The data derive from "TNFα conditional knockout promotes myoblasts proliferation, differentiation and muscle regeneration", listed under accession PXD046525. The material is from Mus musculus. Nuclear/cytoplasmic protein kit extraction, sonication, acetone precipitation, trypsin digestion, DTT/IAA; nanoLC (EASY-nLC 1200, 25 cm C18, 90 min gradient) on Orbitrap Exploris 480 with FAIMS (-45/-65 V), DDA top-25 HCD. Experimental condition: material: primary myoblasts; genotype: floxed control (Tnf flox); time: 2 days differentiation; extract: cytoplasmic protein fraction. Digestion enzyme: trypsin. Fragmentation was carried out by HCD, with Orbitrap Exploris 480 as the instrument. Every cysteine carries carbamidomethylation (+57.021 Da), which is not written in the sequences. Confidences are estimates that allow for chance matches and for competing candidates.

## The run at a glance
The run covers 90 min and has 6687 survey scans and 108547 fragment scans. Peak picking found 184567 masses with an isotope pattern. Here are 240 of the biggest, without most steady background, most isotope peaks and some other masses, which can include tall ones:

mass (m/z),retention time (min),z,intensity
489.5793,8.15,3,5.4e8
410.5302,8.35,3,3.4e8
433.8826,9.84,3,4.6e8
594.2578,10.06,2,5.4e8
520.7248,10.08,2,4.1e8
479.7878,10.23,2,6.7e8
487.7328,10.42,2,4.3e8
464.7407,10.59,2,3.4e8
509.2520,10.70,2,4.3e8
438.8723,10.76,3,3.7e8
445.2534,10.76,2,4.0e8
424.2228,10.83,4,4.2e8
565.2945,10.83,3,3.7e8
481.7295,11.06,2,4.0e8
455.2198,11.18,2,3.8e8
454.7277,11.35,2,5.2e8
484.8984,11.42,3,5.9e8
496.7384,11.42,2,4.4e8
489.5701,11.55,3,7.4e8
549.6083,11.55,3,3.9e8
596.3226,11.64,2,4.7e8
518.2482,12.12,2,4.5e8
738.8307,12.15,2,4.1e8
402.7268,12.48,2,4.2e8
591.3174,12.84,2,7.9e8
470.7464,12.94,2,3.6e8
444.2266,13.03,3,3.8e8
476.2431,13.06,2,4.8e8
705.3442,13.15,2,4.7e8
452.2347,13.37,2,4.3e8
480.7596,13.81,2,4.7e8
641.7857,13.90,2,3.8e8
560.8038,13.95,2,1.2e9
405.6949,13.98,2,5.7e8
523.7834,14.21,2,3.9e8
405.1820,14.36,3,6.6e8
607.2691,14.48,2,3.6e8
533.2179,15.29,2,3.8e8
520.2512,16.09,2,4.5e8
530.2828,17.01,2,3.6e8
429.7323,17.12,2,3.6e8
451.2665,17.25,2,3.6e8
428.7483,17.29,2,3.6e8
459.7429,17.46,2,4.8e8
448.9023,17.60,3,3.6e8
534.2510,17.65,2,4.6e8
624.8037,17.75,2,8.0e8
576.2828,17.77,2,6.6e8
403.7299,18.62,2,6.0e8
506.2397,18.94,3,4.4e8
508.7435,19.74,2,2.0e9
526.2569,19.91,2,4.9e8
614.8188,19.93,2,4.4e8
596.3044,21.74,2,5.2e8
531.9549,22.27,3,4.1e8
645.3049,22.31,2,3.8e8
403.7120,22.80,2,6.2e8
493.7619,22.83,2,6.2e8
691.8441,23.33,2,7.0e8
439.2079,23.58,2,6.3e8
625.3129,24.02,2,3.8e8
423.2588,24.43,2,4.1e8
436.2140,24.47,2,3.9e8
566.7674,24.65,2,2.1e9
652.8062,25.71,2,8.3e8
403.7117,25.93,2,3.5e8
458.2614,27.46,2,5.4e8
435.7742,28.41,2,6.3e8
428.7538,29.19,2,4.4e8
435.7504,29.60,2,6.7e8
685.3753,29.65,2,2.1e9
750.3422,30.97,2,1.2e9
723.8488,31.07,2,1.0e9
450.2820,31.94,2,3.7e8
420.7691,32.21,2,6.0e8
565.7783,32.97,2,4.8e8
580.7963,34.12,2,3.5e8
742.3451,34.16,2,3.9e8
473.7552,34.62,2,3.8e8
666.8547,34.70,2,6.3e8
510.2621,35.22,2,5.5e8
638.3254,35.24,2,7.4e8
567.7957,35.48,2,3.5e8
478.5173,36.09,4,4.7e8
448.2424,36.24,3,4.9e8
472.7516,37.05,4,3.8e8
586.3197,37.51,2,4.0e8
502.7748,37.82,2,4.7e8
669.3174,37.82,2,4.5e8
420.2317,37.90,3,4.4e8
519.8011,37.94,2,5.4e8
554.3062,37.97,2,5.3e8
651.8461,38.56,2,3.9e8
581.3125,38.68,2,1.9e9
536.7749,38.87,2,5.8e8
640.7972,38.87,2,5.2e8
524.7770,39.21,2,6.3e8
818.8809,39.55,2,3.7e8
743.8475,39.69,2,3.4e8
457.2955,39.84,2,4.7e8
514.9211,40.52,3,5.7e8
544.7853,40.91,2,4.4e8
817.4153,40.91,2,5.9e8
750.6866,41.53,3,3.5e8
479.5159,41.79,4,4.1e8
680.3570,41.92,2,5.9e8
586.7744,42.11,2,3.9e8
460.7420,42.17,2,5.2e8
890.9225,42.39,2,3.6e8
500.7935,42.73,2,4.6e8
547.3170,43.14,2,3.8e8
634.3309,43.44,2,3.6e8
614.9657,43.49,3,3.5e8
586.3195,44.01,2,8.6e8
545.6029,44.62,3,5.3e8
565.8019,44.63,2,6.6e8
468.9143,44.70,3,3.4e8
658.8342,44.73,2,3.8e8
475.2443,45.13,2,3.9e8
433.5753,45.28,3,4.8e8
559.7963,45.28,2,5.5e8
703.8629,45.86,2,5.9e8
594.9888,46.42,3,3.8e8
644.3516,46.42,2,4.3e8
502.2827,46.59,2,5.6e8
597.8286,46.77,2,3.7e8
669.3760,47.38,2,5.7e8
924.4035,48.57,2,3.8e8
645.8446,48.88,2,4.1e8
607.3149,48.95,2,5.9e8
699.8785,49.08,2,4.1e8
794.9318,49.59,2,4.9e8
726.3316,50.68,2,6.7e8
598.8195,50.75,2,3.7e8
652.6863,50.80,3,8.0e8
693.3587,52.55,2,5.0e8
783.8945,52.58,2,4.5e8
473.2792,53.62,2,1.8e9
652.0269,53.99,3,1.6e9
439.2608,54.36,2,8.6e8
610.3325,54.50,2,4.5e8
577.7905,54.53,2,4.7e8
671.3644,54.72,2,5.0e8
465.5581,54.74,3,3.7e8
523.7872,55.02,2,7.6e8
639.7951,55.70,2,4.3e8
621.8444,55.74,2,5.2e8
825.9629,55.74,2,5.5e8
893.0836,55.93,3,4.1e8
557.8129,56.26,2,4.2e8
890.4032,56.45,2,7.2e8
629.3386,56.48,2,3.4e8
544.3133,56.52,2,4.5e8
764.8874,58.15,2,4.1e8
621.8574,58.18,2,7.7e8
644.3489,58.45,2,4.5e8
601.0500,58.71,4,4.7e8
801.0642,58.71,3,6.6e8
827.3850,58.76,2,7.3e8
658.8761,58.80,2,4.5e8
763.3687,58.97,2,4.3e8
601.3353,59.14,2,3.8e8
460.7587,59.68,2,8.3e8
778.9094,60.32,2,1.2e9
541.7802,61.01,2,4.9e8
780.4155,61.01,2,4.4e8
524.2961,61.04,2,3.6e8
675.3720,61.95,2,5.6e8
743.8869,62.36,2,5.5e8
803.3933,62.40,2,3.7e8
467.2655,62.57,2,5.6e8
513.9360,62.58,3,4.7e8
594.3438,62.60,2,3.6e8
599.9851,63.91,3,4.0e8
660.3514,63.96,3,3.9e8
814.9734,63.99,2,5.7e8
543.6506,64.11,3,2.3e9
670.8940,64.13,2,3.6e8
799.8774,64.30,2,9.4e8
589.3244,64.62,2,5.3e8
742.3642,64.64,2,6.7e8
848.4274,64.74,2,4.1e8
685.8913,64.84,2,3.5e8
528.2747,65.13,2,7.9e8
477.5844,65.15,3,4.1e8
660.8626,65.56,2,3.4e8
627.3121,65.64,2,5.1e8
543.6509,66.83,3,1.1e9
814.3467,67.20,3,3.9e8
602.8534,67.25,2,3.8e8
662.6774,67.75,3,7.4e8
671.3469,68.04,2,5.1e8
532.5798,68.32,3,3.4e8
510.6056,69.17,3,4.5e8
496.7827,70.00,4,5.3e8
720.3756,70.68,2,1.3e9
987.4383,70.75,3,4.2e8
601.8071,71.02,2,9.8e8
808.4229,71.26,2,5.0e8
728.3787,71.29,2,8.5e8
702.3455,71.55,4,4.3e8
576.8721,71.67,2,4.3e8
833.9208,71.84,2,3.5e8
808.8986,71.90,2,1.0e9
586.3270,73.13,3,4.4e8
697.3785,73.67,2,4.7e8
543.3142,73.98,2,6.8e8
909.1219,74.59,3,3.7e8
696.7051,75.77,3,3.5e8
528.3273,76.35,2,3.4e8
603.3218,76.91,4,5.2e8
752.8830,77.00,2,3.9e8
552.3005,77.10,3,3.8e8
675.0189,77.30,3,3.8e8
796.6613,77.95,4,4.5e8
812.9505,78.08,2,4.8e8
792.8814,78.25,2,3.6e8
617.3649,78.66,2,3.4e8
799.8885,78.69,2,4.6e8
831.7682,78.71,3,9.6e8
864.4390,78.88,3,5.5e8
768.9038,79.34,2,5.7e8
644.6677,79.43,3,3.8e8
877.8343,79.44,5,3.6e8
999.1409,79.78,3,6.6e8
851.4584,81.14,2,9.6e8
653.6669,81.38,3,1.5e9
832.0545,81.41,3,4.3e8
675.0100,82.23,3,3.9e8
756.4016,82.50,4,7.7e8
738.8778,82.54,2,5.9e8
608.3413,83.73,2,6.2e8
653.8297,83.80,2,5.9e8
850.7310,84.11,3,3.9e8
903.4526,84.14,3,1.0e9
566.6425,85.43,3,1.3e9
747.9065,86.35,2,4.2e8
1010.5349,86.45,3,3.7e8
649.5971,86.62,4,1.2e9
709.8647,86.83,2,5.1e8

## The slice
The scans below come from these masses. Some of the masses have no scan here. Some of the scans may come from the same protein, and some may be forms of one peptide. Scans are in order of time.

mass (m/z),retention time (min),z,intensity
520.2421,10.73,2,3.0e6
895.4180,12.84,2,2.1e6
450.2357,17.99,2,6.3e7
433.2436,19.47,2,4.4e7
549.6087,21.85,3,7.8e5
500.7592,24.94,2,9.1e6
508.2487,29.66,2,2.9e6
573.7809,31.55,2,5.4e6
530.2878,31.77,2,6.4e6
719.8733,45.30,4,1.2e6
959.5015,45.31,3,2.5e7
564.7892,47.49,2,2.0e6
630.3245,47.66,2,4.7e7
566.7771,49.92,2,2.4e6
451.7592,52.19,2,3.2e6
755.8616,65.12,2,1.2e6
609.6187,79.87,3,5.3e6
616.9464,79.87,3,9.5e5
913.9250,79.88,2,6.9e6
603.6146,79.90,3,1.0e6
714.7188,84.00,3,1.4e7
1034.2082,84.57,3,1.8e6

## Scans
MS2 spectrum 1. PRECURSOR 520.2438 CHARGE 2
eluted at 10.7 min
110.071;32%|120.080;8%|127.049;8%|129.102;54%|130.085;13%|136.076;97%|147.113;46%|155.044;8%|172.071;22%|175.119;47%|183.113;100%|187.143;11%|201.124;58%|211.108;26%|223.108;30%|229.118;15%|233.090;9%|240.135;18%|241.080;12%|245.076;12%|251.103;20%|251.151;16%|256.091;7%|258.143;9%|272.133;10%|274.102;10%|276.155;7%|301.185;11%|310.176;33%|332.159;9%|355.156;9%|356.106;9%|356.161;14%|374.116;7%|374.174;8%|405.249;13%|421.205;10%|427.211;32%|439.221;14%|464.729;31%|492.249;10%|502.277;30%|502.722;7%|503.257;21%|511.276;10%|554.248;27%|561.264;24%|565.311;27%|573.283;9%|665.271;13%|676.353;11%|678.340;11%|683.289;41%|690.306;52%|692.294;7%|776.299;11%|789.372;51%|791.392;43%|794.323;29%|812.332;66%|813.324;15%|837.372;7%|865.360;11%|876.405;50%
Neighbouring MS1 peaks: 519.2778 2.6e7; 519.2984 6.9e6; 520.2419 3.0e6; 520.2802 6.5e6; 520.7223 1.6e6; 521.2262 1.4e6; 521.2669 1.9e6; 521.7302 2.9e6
Peak assignments: y1 at 175.119, y4 at 561.264, y5 at 690.306, y6 at 789.372, y7 at 876.405, b2 at 251.103, b7 at 865.360, y4-H2O++ at 272.133, b2-H2O at 233.090, b3-H2O at 332.159, a2 at 223.108, Imm-Y at 136.076
Candidate: YSVEEEQR
Probability correct: 90%
Not ruled out: none
Protein: Protocadherin-19 (Pcdh19, Q80TF3)
Further peaks fit a co-eluting peptide: EVEEDEYK, 2+, precursor 520.72. Ions: y1 at 147.113, b2 at 229.118, y2 at 310.176, y3 at 439.221, y4 at 554.248, y5 at 683.289, y6 at 812.332

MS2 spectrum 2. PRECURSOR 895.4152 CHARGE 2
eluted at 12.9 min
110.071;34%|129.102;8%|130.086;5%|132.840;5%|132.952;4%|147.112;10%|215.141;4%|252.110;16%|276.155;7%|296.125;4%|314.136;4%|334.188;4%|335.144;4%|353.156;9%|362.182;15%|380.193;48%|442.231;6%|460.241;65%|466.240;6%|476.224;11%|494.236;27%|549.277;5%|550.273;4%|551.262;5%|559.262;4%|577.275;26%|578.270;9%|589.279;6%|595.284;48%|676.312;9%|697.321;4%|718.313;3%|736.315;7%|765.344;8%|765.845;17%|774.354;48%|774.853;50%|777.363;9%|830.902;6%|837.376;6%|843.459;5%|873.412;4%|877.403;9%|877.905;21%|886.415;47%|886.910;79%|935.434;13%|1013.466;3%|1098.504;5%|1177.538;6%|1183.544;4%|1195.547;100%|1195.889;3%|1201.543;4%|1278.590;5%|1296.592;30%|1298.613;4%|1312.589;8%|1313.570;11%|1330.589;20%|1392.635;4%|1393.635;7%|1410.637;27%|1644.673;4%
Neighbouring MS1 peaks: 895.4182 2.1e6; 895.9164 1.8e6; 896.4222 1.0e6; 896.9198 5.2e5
Peak assignments: y1 at 147.112, y2 at 276.155, y4 at 460.241, y5 at 589.279, y6 at 676.312, y7 at 777.363, y9 at 935.434, y10 at 1098.504, y11 at 1195.547, y12 at 1296.592, y13 at 1410.637, y14++ at 774.354, y15++ at 830.902, b3 at 380.193, b4 at 494.236, b5 at 595.284, b9 at 1013.466, b11 at 1201.543, b12 at 1330.589, y1-H2O at 129.102, y1-NH3 at 130.086, y4-H2O at 442.231, y11-H2O at 1177.538, y12-H2O at 1278.590, y13-H2O at 1392.635, y14-H2O++ at 765.344, y14-NH3++ at 765.845, b3-H2O at 362.182, b4-H2O at 476.224, b5-H2O at 577.275, b11-H2O at 1183.544, b12-H2O at 1312.589, b12-NH3 at 1313.570, a2 at 215.141, a4 at 466.240, p-H2O++ at 886.415, p-NH3++ at 886.910, int. HN at 252.110, int. SEP-H2O at 296.125, int. SEP at 314.136, int. HNT-H2O at 335.144, int. HNT at 353.156, Imm-H at 110.071, y14++ 13C at 774.853
Candidate: ELHNTPYGTTSEPSEK
Probability correct: 99%
Not ruled out: none
Protein: BTB/POZ domain-containing protein KCTD5 (Kctd5, Q8VC57)

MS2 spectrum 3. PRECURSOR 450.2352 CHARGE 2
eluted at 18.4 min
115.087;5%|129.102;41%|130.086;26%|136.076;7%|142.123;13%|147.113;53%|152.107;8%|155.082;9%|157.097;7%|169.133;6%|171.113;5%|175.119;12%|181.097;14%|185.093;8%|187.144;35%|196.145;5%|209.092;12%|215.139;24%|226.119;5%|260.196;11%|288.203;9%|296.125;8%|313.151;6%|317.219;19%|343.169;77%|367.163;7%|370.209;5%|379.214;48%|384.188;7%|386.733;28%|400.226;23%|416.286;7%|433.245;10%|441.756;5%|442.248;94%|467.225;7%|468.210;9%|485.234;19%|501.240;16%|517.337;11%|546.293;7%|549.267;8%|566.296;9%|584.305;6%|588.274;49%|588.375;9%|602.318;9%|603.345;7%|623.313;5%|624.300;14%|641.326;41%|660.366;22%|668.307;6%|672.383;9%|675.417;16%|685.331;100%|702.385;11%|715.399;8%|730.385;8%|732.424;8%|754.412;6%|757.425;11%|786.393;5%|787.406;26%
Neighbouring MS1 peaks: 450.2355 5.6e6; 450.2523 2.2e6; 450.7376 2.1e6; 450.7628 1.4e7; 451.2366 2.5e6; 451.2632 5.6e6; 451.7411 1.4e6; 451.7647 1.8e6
Peak assignments: y1 at 175.119, y3 at 501.240, y4 at 588.274, y5 at 685.331, y5++ at 343.169, b2 at 215.139, y5-NH3 at 668.307, a2 at 187.144, Imm-Y at 136.076
Candidate: LTPSYYR
Probability correct: 95%
Not ruled out: none
Protein: Ras-related protein Rab-18 (Rab18, P35293)

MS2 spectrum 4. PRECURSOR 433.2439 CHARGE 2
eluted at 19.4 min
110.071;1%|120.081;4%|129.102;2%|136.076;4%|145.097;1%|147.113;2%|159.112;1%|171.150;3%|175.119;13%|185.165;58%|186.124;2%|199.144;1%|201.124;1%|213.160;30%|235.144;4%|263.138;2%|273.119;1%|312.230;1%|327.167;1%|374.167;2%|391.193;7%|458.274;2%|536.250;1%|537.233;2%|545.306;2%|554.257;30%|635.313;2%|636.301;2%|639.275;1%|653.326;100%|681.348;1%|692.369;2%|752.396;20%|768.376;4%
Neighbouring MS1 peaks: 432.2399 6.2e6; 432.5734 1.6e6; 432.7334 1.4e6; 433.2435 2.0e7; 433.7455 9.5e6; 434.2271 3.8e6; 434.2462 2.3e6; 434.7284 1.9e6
Peak assignments: y1 at 175.119, y3 at 391.193, y4 at 554.257, y5 at 653.326, y5++ at 327.167, y6 at 752.396, b2 at 213.160, b3 at 312.230, y2-NH3 at 273.119, y3-NH3 at 374.167, y4-H2O at 536.250, y4-NH3 at 537.233, y5-H2O at 635.313, y5-NH3 at 636.301, a2 at 185.165, int. VV-CO at 171.150, int. VV at 199.144, int. VY-CO at 235.144, int. VY at 263.138, Imm-Y at 136.076
Candidate: IVVYTDR
Probability correct: 99%
Not ruled out: none
Protein: Myelin protein P0 (Mpz, A0A5F8MPM4)

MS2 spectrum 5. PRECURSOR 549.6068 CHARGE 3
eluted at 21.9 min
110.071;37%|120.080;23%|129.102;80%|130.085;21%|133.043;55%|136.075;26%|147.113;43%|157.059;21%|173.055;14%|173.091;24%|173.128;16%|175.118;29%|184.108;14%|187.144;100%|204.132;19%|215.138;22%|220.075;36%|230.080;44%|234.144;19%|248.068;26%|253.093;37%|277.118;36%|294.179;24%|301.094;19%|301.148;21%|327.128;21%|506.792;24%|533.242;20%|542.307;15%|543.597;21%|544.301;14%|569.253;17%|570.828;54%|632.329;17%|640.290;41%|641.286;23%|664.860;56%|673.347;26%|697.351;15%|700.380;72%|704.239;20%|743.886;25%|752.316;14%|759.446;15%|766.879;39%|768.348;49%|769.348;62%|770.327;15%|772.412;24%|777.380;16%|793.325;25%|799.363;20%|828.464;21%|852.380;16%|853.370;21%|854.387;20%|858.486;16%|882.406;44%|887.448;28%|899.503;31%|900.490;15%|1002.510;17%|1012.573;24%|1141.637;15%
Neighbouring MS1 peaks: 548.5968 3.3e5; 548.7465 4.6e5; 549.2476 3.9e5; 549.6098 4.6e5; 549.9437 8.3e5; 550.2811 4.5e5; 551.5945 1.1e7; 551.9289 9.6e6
Peak assignments: y1 at 147.113, y2 at 234.144, y6 at 544.301, y8 at 828.464, y9 at 899.503, y10 at 1012.573, y10++ at 506.792, y11++ at 542.307, y12++ at 570.828, y14++ at 664.860, y15++ at 700.380, y16++ at 743.886, b2 at 248.068, y1-H2O at 129.102, y1-NH3 at 130.085, b3-H2O at 301.094, a1 at 133.043, a2 at 220.075, p-H2O+++ at 543.597, int. GGVS at 301.148
Candidate: CSAGMGALAQRPGGVSK
Probability correct: 99%
Not ruled out: none
Protein: BTB/POZ domain-containing protein KCTD5 (Kctd5, Q8VC57)

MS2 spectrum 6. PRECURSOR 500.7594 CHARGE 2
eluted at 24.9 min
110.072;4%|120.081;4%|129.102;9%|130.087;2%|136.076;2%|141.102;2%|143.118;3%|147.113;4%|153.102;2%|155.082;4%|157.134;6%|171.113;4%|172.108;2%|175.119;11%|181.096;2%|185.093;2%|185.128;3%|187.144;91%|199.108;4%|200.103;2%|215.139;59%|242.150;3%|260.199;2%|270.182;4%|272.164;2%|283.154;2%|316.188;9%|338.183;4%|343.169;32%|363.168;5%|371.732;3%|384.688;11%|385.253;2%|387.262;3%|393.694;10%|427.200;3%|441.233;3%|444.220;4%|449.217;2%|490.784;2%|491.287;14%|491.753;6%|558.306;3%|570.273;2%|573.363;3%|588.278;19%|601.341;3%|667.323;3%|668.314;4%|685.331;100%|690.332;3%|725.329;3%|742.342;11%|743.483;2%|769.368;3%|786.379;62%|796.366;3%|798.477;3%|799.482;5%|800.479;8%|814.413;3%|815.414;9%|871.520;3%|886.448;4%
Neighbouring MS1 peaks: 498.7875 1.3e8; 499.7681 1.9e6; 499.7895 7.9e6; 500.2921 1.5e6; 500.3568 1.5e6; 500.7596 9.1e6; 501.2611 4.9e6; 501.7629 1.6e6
Compared with scan 3, the neutral mass is about 101.05 Da heavier. Shared peaks include that scan's y1, y4, y5 and y5++. Moved by the same mass: that scan's b2 to 316.188 (b3 here).
Peak assignments: y1 at 175.119, y2 at 338.183, y4 at 588.278, y5 at 685.331, y5++ at 343.169, y6 at 786.379, y6++ at 393.694, b2 at 215.139, b3 at 316.188, y4-H2O at 570.273, y5-H2O at 667.323, y6-H2O++ at 384.688, y7-H2O++ at 441.233, a2 at 187.144, p-H2O++ at 491.753, int. TP-CO at 171.113, int. TP-H2O at 181.096, int. PS at 185.093, int. TP at 199.108, Imm-Y at 136.076
Candidate: TLTPSYYR
Probability correct: 95%
Not ruled out: none
Protein: Ras-related protein Rab-18 (Rab18, P35293)

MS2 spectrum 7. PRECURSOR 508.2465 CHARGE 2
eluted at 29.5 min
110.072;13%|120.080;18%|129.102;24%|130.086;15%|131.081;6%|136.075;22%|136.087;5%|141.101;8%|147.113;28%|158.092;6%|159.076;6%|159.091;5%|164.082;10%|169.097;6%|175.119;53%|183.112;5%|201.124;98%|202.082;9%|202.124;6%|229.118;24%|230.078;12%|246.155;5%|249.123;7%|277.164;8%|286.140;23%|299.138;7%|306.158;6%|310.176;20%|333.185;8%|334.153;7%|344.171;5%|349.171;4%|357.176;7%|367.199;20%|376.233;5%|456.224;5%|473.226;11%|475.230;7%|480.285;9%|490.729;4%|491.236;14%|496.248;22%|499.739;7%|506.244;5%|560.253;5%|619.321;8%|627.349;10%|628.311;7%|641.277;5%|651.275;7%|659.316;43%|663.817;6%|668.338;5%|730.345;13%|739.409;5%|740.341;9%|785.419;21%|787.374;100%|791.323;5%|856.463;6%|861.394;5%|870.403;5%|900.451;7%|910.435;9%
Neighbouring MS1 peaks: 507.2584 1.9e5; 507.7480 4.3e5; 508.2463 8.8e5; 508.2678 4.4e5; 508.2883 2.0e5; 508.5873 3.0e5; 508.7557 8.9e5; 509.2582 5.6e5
Peak assignments: y1 at 175.119, y2 at 246.155, y3 at 333.185, y4 at 496.248, y5 at 659.316, y6 at 730.345, y7 at 787.374, y8 at 900.451, b2 at 229.118, b3 at 286.140, b4 at 357.176, y1-NH3 at 158.092, a2 at 201.124, p-NH3++ at 499.739, int. SA-CO at 131.081, int. SA at 159.076, Imm-Y at 136.075
Candidate: DLGAYYSAR
Probability correct: 99%
Not ruled out: none
Protein: NADH dehydrogenase [ubiquinone] 1 beta subcomplex subunit 10 (Ndufb10, Q9DCS9)

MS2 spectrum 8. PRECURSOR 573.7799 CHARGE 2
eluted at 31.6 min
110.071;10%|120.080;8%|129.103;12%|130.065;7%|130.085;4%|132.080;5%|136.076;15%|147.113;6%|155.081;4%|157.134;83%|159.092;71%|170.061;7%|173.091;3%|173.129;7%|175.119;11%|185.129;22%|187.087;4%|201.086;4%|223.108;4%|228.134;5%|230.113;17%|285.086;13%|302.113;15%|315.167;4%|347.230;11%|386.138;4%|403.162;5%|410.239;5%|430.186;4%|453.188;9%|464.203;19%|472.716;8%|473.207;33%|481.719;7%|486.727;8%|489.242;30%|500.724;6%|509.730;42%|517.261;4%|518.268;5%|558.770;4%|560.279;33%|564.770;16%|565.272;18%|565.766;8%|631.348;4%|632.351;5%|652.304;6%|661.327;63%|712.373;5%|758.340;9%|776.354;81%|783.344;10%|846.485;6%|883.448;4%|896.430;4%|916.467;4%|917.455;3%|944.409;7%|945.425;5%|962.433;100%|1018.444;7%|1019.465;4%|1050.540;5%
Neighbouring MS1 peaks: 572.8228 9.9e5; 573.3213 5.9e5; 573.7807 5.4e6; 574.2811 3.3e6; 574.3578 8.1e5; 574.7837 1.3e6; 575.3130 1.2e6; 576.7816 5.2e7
Peak assignments: y1 at 175.119, y4 at 489.242, y5 at 560.279, y6 at 661.327, y7 at 776.354, y8 at 962.433, y8++ at 481.719, b2 at 185.129, y7-H2O at 758.340, y8-H2O++ at 472.716, y8-NH3++ at 473.207, a2 at 157.134, p-H2O++ at 564.770, p-NH3++ at 565.272, int. TA-H2O at 155.081, int. TA at 173.091, int. TAG at 230.113, int. WD at 302.113, int. WDT at 403.162, Imm-W at 159.092
Candidate: AIWDTAGQER
Probability correct: 99%
Not ruled out: none
Protein: Ras-related protein Rab-18 (Rab18, P35293) (or a close relative)

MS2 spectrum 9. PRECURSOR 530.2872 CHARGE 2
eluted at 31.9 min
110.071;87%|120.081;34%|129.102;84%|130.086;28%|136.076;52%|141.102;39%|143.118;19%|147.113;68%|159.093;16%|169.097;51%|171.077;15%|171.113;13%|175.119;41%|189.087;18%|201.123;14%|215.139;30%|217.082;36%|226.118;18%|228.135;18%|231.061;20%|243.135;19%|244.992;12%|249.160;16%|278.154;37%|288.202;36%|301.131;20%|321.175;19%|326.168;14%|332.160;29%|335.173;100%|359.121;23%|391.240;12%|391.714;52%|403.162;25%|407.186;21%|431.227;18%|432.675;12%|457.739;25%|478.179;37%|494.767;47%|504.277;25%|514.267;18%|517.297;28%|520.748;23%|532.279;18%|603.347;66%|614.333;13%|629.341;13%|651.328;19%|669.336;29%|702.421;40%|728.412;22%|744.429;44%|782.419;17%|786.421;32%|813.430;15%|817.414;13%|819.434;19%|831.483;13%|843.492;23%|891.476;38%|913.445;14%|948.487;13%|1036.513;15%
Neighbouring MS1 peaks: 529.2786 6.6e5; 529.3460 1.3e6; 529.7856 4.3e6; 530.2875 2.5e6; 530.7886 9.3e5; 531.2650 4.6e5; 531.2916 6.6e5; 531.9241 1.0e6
Peak assignments: y1 at 147.113, y4 at 517.297, y6 at 744.429, y7 at 843.492, b2 at 217.082, y1-H2O at 129.102, y1-NH3 at 130.086, a2 at 189.087
Candidate: TDVNILQEK
Probability correct: 90%
Not ruled out: none
Protein: Dystrophin (Dmd, P11531)

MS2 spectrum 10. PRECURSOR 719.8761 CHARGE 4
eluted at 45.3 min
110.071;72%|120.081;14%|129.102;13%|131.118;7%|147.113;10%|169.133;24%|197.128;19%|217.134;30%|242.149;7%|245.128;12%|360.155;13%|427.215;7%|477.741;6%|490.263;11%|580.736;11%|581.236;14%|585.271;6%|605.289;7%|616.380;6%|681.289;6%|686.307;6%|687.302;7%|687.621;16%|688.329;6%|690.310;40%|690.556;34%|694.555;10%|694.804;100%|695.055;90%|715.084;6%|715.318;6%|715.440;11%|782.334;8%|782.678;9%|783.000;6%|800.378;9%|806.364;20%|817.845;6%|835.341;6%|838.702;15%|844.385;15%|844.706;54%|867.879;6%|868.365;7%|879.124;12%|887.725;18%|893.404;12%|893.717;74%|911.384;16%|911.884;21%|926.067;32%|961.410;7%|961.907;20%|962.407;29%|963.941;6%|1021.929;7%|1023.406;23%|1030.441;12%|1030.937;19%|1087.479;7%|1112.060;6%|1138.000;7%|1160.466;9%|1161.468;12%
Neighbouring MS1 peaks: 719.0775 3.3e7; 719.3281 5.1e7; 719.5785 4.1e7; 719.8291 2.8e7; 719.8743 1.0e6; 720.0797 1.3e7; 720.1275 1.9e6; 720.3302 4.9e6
Peak assignments: y5 at 616.380, y6 at 715.440, y19++ at 1112.060, y23+++ at 879.124, b2 at 242.149, b18+++ at 688.329, Imm-H at 110.071
Candidate: LQGLNKPVYHQLSDCGDHVVIINTR
Probability correct: 60%
Not ruled out: none
Protein: Large ribosomal subunit protein uL13m (Mrpl13, Q9D1P0), if the peptide is right
Further peaks fit a co-eluting peptide: VPFDAATLHTSTAMAAQHGMDDDGTGQK, 4+, precursor 719.08. Ions: y1 at 147.113, b2 at 197.128, y5 at 490.263, y6 at 605.289, y8 at 835.341, y10 at 1023.406, y11 at 1160.466

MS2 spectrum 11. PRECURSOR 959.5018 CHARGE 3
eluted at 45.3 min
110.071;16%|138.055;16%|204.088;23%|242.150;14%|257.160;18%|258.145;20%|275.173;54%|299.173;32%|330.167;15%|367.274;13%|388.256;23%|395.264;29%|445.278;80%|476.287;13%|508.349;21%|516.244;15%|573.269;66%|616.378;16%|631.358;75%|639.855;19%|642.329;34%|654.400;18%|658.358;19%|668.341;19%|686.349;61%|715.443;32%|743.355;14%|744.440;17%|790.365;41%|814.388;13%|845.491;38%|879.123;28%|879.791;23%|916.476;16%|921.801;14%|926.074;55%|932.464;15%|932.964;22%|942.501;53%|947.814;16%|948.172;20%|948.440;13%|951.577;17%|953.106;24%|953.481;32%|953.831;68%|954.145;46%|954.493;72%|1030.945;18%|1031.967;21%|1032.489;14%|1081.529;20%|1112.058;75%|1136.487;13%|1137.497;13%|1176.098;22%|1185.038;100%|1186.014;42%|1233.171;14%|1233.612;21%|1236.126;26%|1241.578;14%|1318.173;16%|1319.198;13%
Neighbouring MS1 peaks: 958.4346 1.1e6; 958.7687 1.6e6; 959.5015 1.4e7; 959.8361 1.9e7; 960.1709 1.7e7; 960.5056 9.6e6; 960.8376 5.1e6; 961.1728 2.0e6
Peak assignments: y5 at 616.378, y6 at 715.443, y8 at 951.577, y8++ at 476.287, y11++ at 642.329, y13++ at 743.355, y16++ at 932.464, y19++ at 1112.058, y20++ at 1176.098, y23++ at 1318.173, y23+++ at 879.123, y24+++ at 921.801, b2 at 242.150, b3 at 299.173, b6 at 654.400, b11++ at 639.855, b19++ at 1081.529, p-H2O+++ at 953.481, p-NH3+++ at 953.831, Imm-H at 110.071, y16++ 13C at 932.964
Candidate: LQGLNKPVYHQLSDCGDHVVIINTR
Probability correct: 90%
Not ruled out: none
Protein: Large ribosomal subunit protein uL13m (Mrpl13, Q9D1P0)

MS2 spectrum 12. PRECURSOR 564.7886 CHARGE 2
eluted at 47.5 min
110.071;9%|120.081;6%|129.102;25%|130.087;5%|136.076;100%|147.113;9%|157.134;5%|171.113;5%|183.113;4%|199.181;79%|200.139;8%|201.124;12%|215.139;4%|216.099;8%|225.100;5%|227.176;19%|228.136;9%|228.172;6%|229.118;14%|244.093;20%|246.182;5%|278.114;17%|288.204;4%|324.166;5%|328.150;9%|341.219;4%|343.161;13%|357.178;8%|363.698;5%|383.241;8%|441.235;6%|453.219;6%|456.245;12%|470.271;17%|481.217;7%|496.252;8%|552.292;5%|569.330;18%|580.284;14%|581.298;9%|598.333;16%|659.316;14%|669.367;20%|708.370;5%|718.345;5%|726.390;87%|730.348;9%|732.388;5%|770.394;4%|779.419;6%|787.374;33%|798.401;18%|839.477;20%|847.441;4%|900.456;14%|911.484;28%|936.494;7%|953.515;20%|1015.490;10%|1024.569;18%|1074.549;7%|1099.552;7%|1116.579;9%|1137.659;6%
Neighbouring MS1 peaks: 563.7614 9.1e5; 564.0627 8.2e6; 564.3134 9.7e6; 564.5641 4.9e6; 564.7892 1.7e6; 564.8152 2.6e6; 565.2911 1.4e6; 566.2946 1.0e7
Relative to scan 7, the neutral mass is about 113.08 Da heavier. Recurring here: that scan's y4, y5, y6, y7 and y8.
Peak assignments: y4 at 496.252, y5 at 659.316, y6 at 730.348, y7 at 787.374, y8 at 900.456, y9 at 1015.490, b2 at 229.118, a2 at 201.124, int. DLGA at 357.178, Imm-Y at 136.076
Candidate: LDLGAYYSAR
Probability correct: 95%
Not ruled out: none
Protein: NADH dehydrogenase [ubiquinone] 1 beta subcomplex subunit 10 (Ndufb10, Q9DCS9)

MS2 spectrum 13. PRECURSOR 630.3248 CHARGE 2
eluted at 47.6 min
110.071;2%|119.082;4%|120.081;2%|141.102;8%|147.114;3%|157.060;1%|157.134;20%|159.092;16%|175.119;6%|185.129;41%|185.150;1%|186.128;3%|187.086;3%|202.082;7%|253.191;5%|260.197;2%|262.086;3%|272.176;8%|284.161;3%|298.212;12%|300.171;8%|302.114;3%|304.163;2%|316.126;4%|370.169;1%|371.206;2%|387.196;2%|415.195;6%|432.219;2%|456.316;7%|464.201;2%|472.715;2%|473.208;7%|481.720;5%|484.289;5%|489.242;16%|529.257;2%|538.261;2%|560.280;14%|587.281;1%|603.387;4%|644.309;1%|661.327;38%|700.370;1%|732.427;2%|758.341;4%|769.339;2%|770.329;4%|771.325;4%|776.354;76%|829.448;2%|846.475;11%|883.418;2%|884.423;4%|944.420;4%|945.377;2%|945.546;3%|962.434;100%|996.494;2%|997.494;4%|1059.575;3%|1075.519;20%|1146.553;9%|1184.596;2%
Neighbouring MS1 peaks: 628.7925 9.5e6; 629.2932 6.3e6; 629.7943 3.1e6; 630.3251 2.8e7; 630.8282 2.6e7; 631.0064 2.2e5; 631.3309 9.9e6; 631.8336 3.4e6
Against scan 8, the neutral mass is about 113.09 Da heavier. Recurring here: scan 8's y1, y4, y5, y6, y7, y8 and y8++. Shifted by that mass: scan 8's b2 to 298.212 (b3 here).
Peak assignments: y1 at 175.119, y2 at 304.163, y3 at 432.219, y4 at 489.242, y5 at 560.280, y6 at 661.327, y7 at 776.354, y8 at 962.434, y8++ at 481.720, y9 at 1075.519, y9++ at 538.261, y10 at 1146.553, b2 at 185.129, b3 at 298.212, b4 at 484.289, b6 at 700.370, y3-NH3 at 415.195, y7-H2O at 758.341, y8-H2O at 944.420, y8-H2O++ at 472.715, y8-NH3++ at 473.208, y9-H2O++ at 529.257, a2 at 157.134, int. IW-CO at 272.176, int. IW at 300.171, int. WD at 302.114, int. AIW at 371.206, Imm-W at 159.092
Candidate: LAIWDTAGQER
Probability correct: 99%
Not ruled out: none
Protein: Ras-related protein Rab-18 (Rab18, P35293) (or a close relative)

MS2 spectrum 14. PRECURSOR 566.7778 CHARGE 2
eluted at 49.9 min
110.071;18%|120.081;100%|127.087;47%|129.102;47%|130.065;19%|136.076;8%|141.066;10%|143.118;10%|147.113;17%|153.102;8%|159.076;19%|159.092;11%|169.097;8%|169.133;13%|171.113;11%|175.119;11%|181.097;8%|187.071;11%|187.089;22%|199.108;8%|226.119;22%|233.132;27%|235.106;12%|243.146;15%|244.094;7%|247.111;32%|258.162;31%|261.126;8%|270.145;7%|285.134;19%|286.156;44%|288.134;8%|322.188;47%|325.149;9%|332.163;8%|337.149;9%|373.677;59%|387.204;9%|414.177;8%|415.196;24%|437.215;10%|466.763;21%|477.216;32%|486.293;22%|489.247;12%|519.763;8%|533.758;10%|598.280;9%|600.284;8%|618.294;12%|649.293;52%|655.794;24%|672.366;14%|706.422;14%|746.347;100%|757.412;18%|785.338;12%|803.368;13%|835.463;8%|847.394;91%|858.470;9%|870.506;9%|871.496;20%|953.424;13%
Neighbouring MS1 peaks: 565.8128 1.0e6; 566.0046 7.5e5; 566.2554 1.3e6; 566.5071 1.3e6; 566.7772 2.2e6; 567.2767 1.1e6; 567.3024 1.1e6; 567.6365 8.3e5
Peak assignments: y1 at 175.119, y2 at 322.188, y3 at 437.215, y5 at 649.293, y5++ at 325.149, y6 at 746.347, y6++ at 373.677, y7 at 847.394, b2 at 286.156, b3 at 387.204, y7-H2O++ at 415.196, a2 at 258.162, int. TP-CO at 171.113, int. TP-H2O at 181.097, int. TP at 199.108, int. WT at 288.134, Imm-F at 120.081, Imm-W at 159.092
Candidate: VWTPPDDFR
Probability correct: 99%
Not ruled out: none
Protein: Large ribosomal subunit protein uL13m (Mrpl13, Q9D1P0)

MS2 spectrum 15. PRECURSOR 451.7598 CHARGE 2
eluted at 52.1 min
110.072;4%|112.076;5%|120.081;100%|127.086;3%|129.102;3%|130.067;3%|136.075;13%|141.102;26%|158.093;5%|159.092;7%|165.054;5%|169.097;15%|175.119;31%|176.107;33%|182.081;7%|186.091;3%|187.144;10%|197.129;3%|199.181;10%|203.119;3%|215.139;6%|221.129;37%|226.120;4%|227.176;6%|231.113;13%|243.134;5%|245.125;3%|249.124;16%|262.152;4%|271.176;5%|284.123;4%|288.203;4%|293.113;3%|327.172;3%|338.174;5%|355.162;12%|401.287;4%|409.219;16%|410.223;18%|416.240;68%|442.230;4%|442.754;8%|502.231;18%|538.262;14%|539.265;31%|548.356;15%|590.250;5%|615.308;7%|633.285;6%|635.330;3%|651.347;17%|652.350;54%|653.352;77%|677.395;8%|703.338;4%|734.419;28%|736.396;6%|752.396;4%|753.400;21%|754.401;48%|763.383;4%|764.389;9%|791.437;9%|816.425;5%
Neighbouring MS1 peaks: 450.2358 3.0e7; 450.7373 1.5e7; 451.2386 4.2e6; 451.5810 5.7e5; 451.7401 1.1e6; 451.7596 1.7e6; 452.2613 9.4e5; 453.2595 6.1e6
Peak assignments: y1 at 175.119, y2 at 288.203, y3 at 401.287, y5 at 677.395, b3 at 226.120, b5 at 502.231, b6 at 615.308, y1-NH3 at 158.093, y2-NH3 at 271.176, a2 at 127.086, p-H2O++ at 442.754, Imm-F at 120.081
Candidate: GPAFEIIR
Probability correct: 55%
Not ruled out: LIDCILR, 20%; GPAEFIIR, 10%
Protein: Modulator of apoptosis 1 (Moap1, Q9ERH6), if the peptide is right

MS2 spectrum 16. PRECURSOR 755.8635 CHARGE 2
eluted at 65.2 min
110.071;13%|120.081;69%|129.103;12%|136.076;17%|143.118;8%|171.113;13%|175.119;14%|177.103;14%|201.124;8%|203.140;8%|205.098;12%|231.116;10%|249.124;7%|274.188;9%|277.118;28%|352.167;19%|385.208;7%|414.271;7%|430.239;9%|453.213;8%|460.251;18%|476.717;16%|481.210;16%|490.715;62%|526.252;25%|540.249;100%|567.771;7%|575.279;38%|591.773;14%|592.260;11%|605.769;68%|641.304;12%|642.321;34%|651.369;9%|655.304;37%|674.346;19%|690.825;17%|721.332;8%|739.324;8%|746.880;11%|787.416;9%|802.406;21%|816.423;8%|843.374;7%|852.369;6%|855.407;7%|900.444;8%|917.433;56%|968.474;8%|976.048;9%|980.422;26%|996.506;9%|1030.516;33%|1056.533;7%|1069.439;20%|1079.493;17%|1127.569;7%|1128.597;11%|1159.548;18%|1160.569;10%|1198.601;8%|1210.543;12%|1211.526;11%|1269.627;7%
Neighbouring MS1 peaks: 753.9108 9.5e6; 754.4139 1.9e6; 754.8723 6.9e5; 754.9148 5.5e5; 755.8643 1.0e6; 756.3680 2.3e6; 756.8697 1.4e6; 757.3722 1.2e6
Peak assignments: y1 at 175.119, y2 at 274.188, y4 at 460.251, y5 at 575.279, y6 at 674.346, y7 at 802.406, y8 at 917.433, y9 at 1030.516, y10 at 1159.548, b2 at 205.098, b3 at 352.167, b4 at 481.210, a2 at 177.103, a4 at 453.213, Imm-F at 120.081
Candidate: GFFEIDQVN[Deamidated]GEVR
Probability correct: 99%
Not ruled out: none
Protein: Protocadherin-19 (Pcdh19, Q80TF3)

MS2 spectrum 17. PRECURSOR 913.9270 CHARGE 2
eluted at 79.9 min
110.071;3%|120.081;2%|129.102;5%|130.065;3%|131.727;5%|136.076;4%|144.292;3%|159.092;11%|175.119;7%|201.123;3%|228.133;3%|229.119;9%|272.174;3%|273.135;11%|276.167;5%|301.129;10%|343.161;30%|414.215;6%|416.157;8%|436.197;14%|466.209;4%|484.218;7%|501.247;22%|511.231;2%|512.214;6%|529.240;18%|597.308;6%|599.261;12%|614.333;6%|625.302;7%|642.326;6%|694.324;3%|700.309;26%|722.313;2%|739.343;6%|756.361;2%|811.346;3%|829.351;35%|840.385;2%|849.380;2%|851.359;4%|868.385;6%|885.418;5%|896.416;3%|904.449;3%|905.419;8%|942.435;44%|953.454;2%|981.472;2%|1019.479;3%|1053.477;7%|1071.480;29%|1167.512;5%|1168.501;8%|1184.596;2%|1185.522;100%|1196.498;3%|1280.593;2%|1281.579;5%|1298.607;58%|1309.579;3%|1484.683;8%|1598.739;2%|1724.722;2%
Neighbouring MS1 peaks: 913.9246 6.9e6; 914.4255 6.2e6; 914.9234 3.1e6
Peak assignments: y1 at 175.119, y2 at 276.167, y3 at 436.197, y4 at 599.261, y5 at 700.309, y6 at 829.351, y7 at 942.435, y8 at 1071.480, y9 at 1185.522, y10 at 1298.607, y11 at 1484.683, y12 at 1598.739, b2 at 229.119, b3 at 343.161, b4 at 529.240, b5 at 642.326, b6 at 756.361, b7 at 885.418, y6-H2O at 811.346, y8-H2O at 1053.477, y9-H2O at 1167.512, y9-NH3 at 1168.501, y10-H2O at 1280.593, y10-NH3 at 1281.579, b4-H2O at 511.231, b4-NH3 at 512.214, b5-NH3 at 625.302, b6-NH3 at 739.343, b7-NH3 at 868.385, b8-NH3 at 981.472, a2 at 201.123, a4 at 501.247, a5 at 614.333, int. LN at 228.133, int. NW-CO at 273.135, int. NW at 301.129, int. NWL at 414.215, int. DNW at 416.157, Imm-Y at 136.076, Imm-W at 159.092
Candidate: LDNWLNELETYCTR
Probability correct: 99%
Not ruled out: none
Protein: Ras-related protein Rab-18 (Rab18, P35293)

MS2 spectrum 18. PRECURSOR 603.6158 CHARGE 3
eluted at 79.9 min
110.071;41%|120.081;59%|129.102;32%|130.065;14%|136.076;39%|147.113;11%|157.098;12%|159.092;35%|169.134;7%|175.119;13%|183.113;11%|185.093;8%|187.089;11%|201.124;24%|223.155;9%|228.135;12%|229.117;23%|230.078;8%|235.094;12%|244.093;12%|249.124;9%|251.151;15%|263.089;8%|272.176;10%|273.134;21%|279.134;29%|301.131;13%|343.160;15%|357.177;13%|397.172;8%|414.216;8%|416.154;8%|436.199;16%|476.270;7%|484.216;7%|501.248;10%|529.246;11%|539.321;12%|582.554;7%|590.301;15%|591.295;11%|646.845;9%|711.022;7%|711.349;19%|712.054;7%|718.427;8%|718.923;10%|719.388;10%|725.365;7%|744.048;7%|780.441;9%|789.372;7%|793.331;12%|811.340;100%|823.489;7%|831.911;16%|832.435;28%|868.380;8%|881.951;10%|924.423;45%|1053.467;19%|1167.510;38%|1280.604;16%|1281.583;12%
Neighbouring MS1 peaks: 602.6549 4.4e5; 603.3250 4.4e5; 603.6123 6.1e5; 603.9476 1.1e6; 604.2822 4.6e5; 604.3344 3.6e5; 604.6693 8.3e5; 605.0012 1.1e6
Relative to scan 17, this peptide measures about 18.01 Da lighter. Shared peaks include scan 17's b2, b3, b4, y1 and y3. Shifted by that mass: that scan's y6 to 811.340, y7 to 924.423, y8 to 1053.467, y9 to 1167.510, y10 to 1280.604.
Peak assignments: y1 at 175.119, y3 at 436.199, y6 at 811.340, y7 at 924.423, y8 at 1053.467, y9 at 1167.510, y10 at 1280.604, b2 at 229.117, b3 at 343.160, b4 at 529.246, y6-H2O at 793.331, y6-H2O++ at 397.172, b7-NH3 at 868.380, a2 at 201.124, a4 at 501.248, int. LNE at 357.177, int. NWL at 414.216, int. DNW at 416.154, Imm-Y at 136.076, Imm-W at 159.092
Candidate: LDNWLNELET[Dehydrated]YCTR
Probability correct: 65%
Not ruled out: LDNWLNELE[Dehydrated]TYCTR, 20%
The fragments leave the site open.
Protein: Ras-related protein Rab-18 (Rab18, P35293)

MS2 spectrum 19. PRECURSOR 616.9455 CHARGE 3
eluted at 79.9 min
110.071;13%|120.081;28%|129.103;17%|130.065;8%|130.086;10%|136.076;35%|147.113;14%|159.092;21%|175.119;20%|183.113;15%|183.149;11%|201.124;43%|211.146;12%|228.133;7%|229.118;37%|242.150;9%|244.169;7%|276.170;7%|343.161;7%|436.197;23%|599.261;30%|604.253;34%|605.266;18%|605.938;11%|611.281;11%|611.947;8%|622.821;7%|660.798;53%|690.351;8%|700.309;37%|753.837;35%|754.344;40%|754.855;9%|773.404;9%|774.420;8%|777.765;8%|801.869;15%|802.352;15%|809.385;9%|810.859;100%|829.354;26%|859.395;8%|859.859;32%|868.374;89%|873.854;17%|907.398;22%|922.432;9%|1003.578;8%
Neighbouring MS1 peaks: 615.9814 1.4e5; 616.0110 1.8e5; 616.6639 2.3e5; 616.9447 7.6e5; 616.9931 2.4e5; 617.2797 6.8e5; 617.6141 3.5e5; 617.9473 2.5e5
Relative to scan 17, the neutral mass is about 21.98 Da heavier. The peaks in common include that scan's b2, b3, y1, y2, y3, y4, y5 and y6. Shifted by that mass: scan 17's b7 to 907.398.
Peak assignments: y1 at 175.119, y2 at 276.170, y3 at 436.197, y4 at 599.261, y5 at 700.309, y6 at 829.354, y9++ at 604.253, y10++ at 660.798, y11++ at 753.837, y12++ at 810.859, y13++ at 868.374, b2 at 229.118, b3 at 343.161, b7 at 907.398, y12-NH3++ at 802.352, y13-NH3++ at 859.859, a2 at 201.124, int. LN at 228.133, Imm-Y at 136.076, Imm-W at 159.092, y11++ 13C at 754.344
Candidate: LDNWLNELETYCTR with a sodium ion in place of a proton (+21.982 Da) (unlocalised)
Probability correct: 90%
Not ruled out: none
Protein: Ras-related protein Rab-18 (Rab18, P35293)

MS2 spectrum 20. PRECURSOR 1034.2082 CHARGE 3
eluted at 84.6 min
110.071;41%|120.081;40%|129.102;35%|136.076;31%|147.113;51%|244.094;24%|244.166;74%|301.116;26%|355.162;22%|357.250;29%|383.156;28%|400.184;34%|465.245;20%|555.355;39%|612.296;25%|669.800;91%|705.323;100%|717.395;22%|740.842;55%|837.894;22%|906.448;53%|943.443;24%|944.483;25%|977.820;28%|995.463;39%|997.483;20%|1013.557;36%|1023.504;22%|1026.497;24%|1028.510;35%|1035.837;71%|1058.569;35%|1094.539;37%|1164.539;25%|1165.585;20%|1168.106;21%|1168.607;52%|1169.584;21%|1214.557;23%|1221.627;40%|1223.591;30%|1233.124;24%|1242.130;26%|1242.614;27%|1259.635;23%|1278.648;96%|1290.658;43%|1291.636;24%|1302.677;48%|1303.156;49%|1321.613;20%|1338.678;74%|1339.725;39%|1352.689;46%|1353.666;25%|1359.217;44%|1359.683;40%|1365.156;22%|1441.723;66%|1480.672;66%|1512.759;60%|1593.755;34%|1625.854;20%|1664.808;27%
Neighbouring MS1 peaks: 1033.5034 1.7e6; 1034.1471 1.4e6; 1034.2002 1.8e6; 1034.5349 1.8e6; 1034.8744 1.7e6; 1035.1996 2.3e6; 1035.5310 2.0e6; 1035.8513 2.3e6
Peak assignments: y1 at 147.113, y22++ at 1168.106, y1-H2O at 129.102, b9-H2O at 944.483, b24-NH3++ at 1233.124, a3 at 244.166, p-NH3+++ at 1028.510, Imm-H at 110.071, y22++ 13C at 1168.607
Candidate: GITLHDEPVDWAAAGDHVNLTLVGMDIIK
Probability correct: 60%
Not ruled out: none
Protein: HBS1-like protein (Hbs1l, Q69ZS7), if the peptide is right

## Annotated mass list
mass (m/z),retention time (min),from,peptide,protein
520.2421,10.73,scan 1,YSVEEEQR,Pcdh19
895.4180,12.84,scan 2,ELHNTPYGTTSEPSEK,Kctd5
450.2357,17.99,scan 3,LTPSYYR,Rab18
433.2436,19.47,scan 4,IVVYTDR,Mpz
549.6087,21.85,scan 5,CSAGMGALAQRPGGVSK,Kctd5
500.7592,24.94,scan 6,TLTPSYYR,Rab18
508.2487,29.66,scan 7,DLGAYYSAR,Ndufb10
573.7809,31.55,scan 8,AIWDTAGQER,Rab18 (or a close relative)
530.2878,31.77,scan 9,TDVNILQEK,Dmd
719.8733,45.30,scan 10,LQGLNKPVYHQLSDCGDHVVIINTR (uncertain),"Mrpl13, if the peptide is right"
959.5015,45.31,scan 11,LQGLNKPVYHQLSDCGDHVVIINTR,Mrpl13
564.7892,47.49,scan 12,LDLGAYYSAR,Ndufb10
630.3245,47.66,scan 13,LAIWDTAGQER,Rab18 (or a close relative)
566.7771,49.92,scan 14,VWTPPDDFR,Mrpl13
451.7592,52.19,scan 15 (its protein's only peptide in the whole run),GPAFEIIR (uncertain),"Moap1, if the peptide is right (rests on one peptide)"
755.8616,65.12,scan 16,GFFEIDQVN[Deamidated]GEVR,Pcdh19
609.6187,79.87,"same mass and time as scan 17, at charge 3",LDNWLNELETYCTR,Rab18
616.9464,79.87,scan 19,LDNWLNELETYCTR with a sodium ion in place of a proton (+21.982 Da); the site is not settled,Rab18
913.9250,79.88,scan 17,LDNWLNELETYCTR,Rab18
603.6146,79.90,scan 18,LDNWLNELET[Dehydrated]YCTR (site uncertain),Rab18
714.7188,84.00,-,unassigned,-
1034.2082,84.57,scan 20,GITLHDEPVDWAAAGDHVNLTLVGMDIIK (uncertain),"Hbs1l, if the peptide is right"

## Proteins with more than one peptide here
- Scans 1 and 16: 2 peptides of Protocadherin-19 (Pcdh19, Q80TF3). These scans cover residues 27-34 and 613-625 of its 1145 residues.
- Scans 2 and 5: 2 peptides of BTB/POZ domain-containing protein KCTD5 (Kctd5, Q8VC57). These scans cover residues 28-44 and 208-223 of its 234 residues.
- Scans 3, 6, 8, 13, 17, 18 and 19: 5 peptides of Ras-related protein Rab-18 (Rab18, P35293). These scans cover residues 59-69, 72-79 and 99-112 of its 206 residues. 2 of the peptides could also come from a close relative.
- Scans 7 and 12: 2 peptides of NADH dehydrogenase [ubiquinone] 1 beta subcomplex subunit 10 (Ndufb10, Q9DCS9). These scans cover residues 144-153 of its 176 residues.
- Scans 11 and 14: 2 peptides of Large ribosomal subunit protein uL13m (Mrpl13, Q9D1P0). These scans cover residues 39-63 and 169-177 of its 178 residues. Scan 10 may belong here too.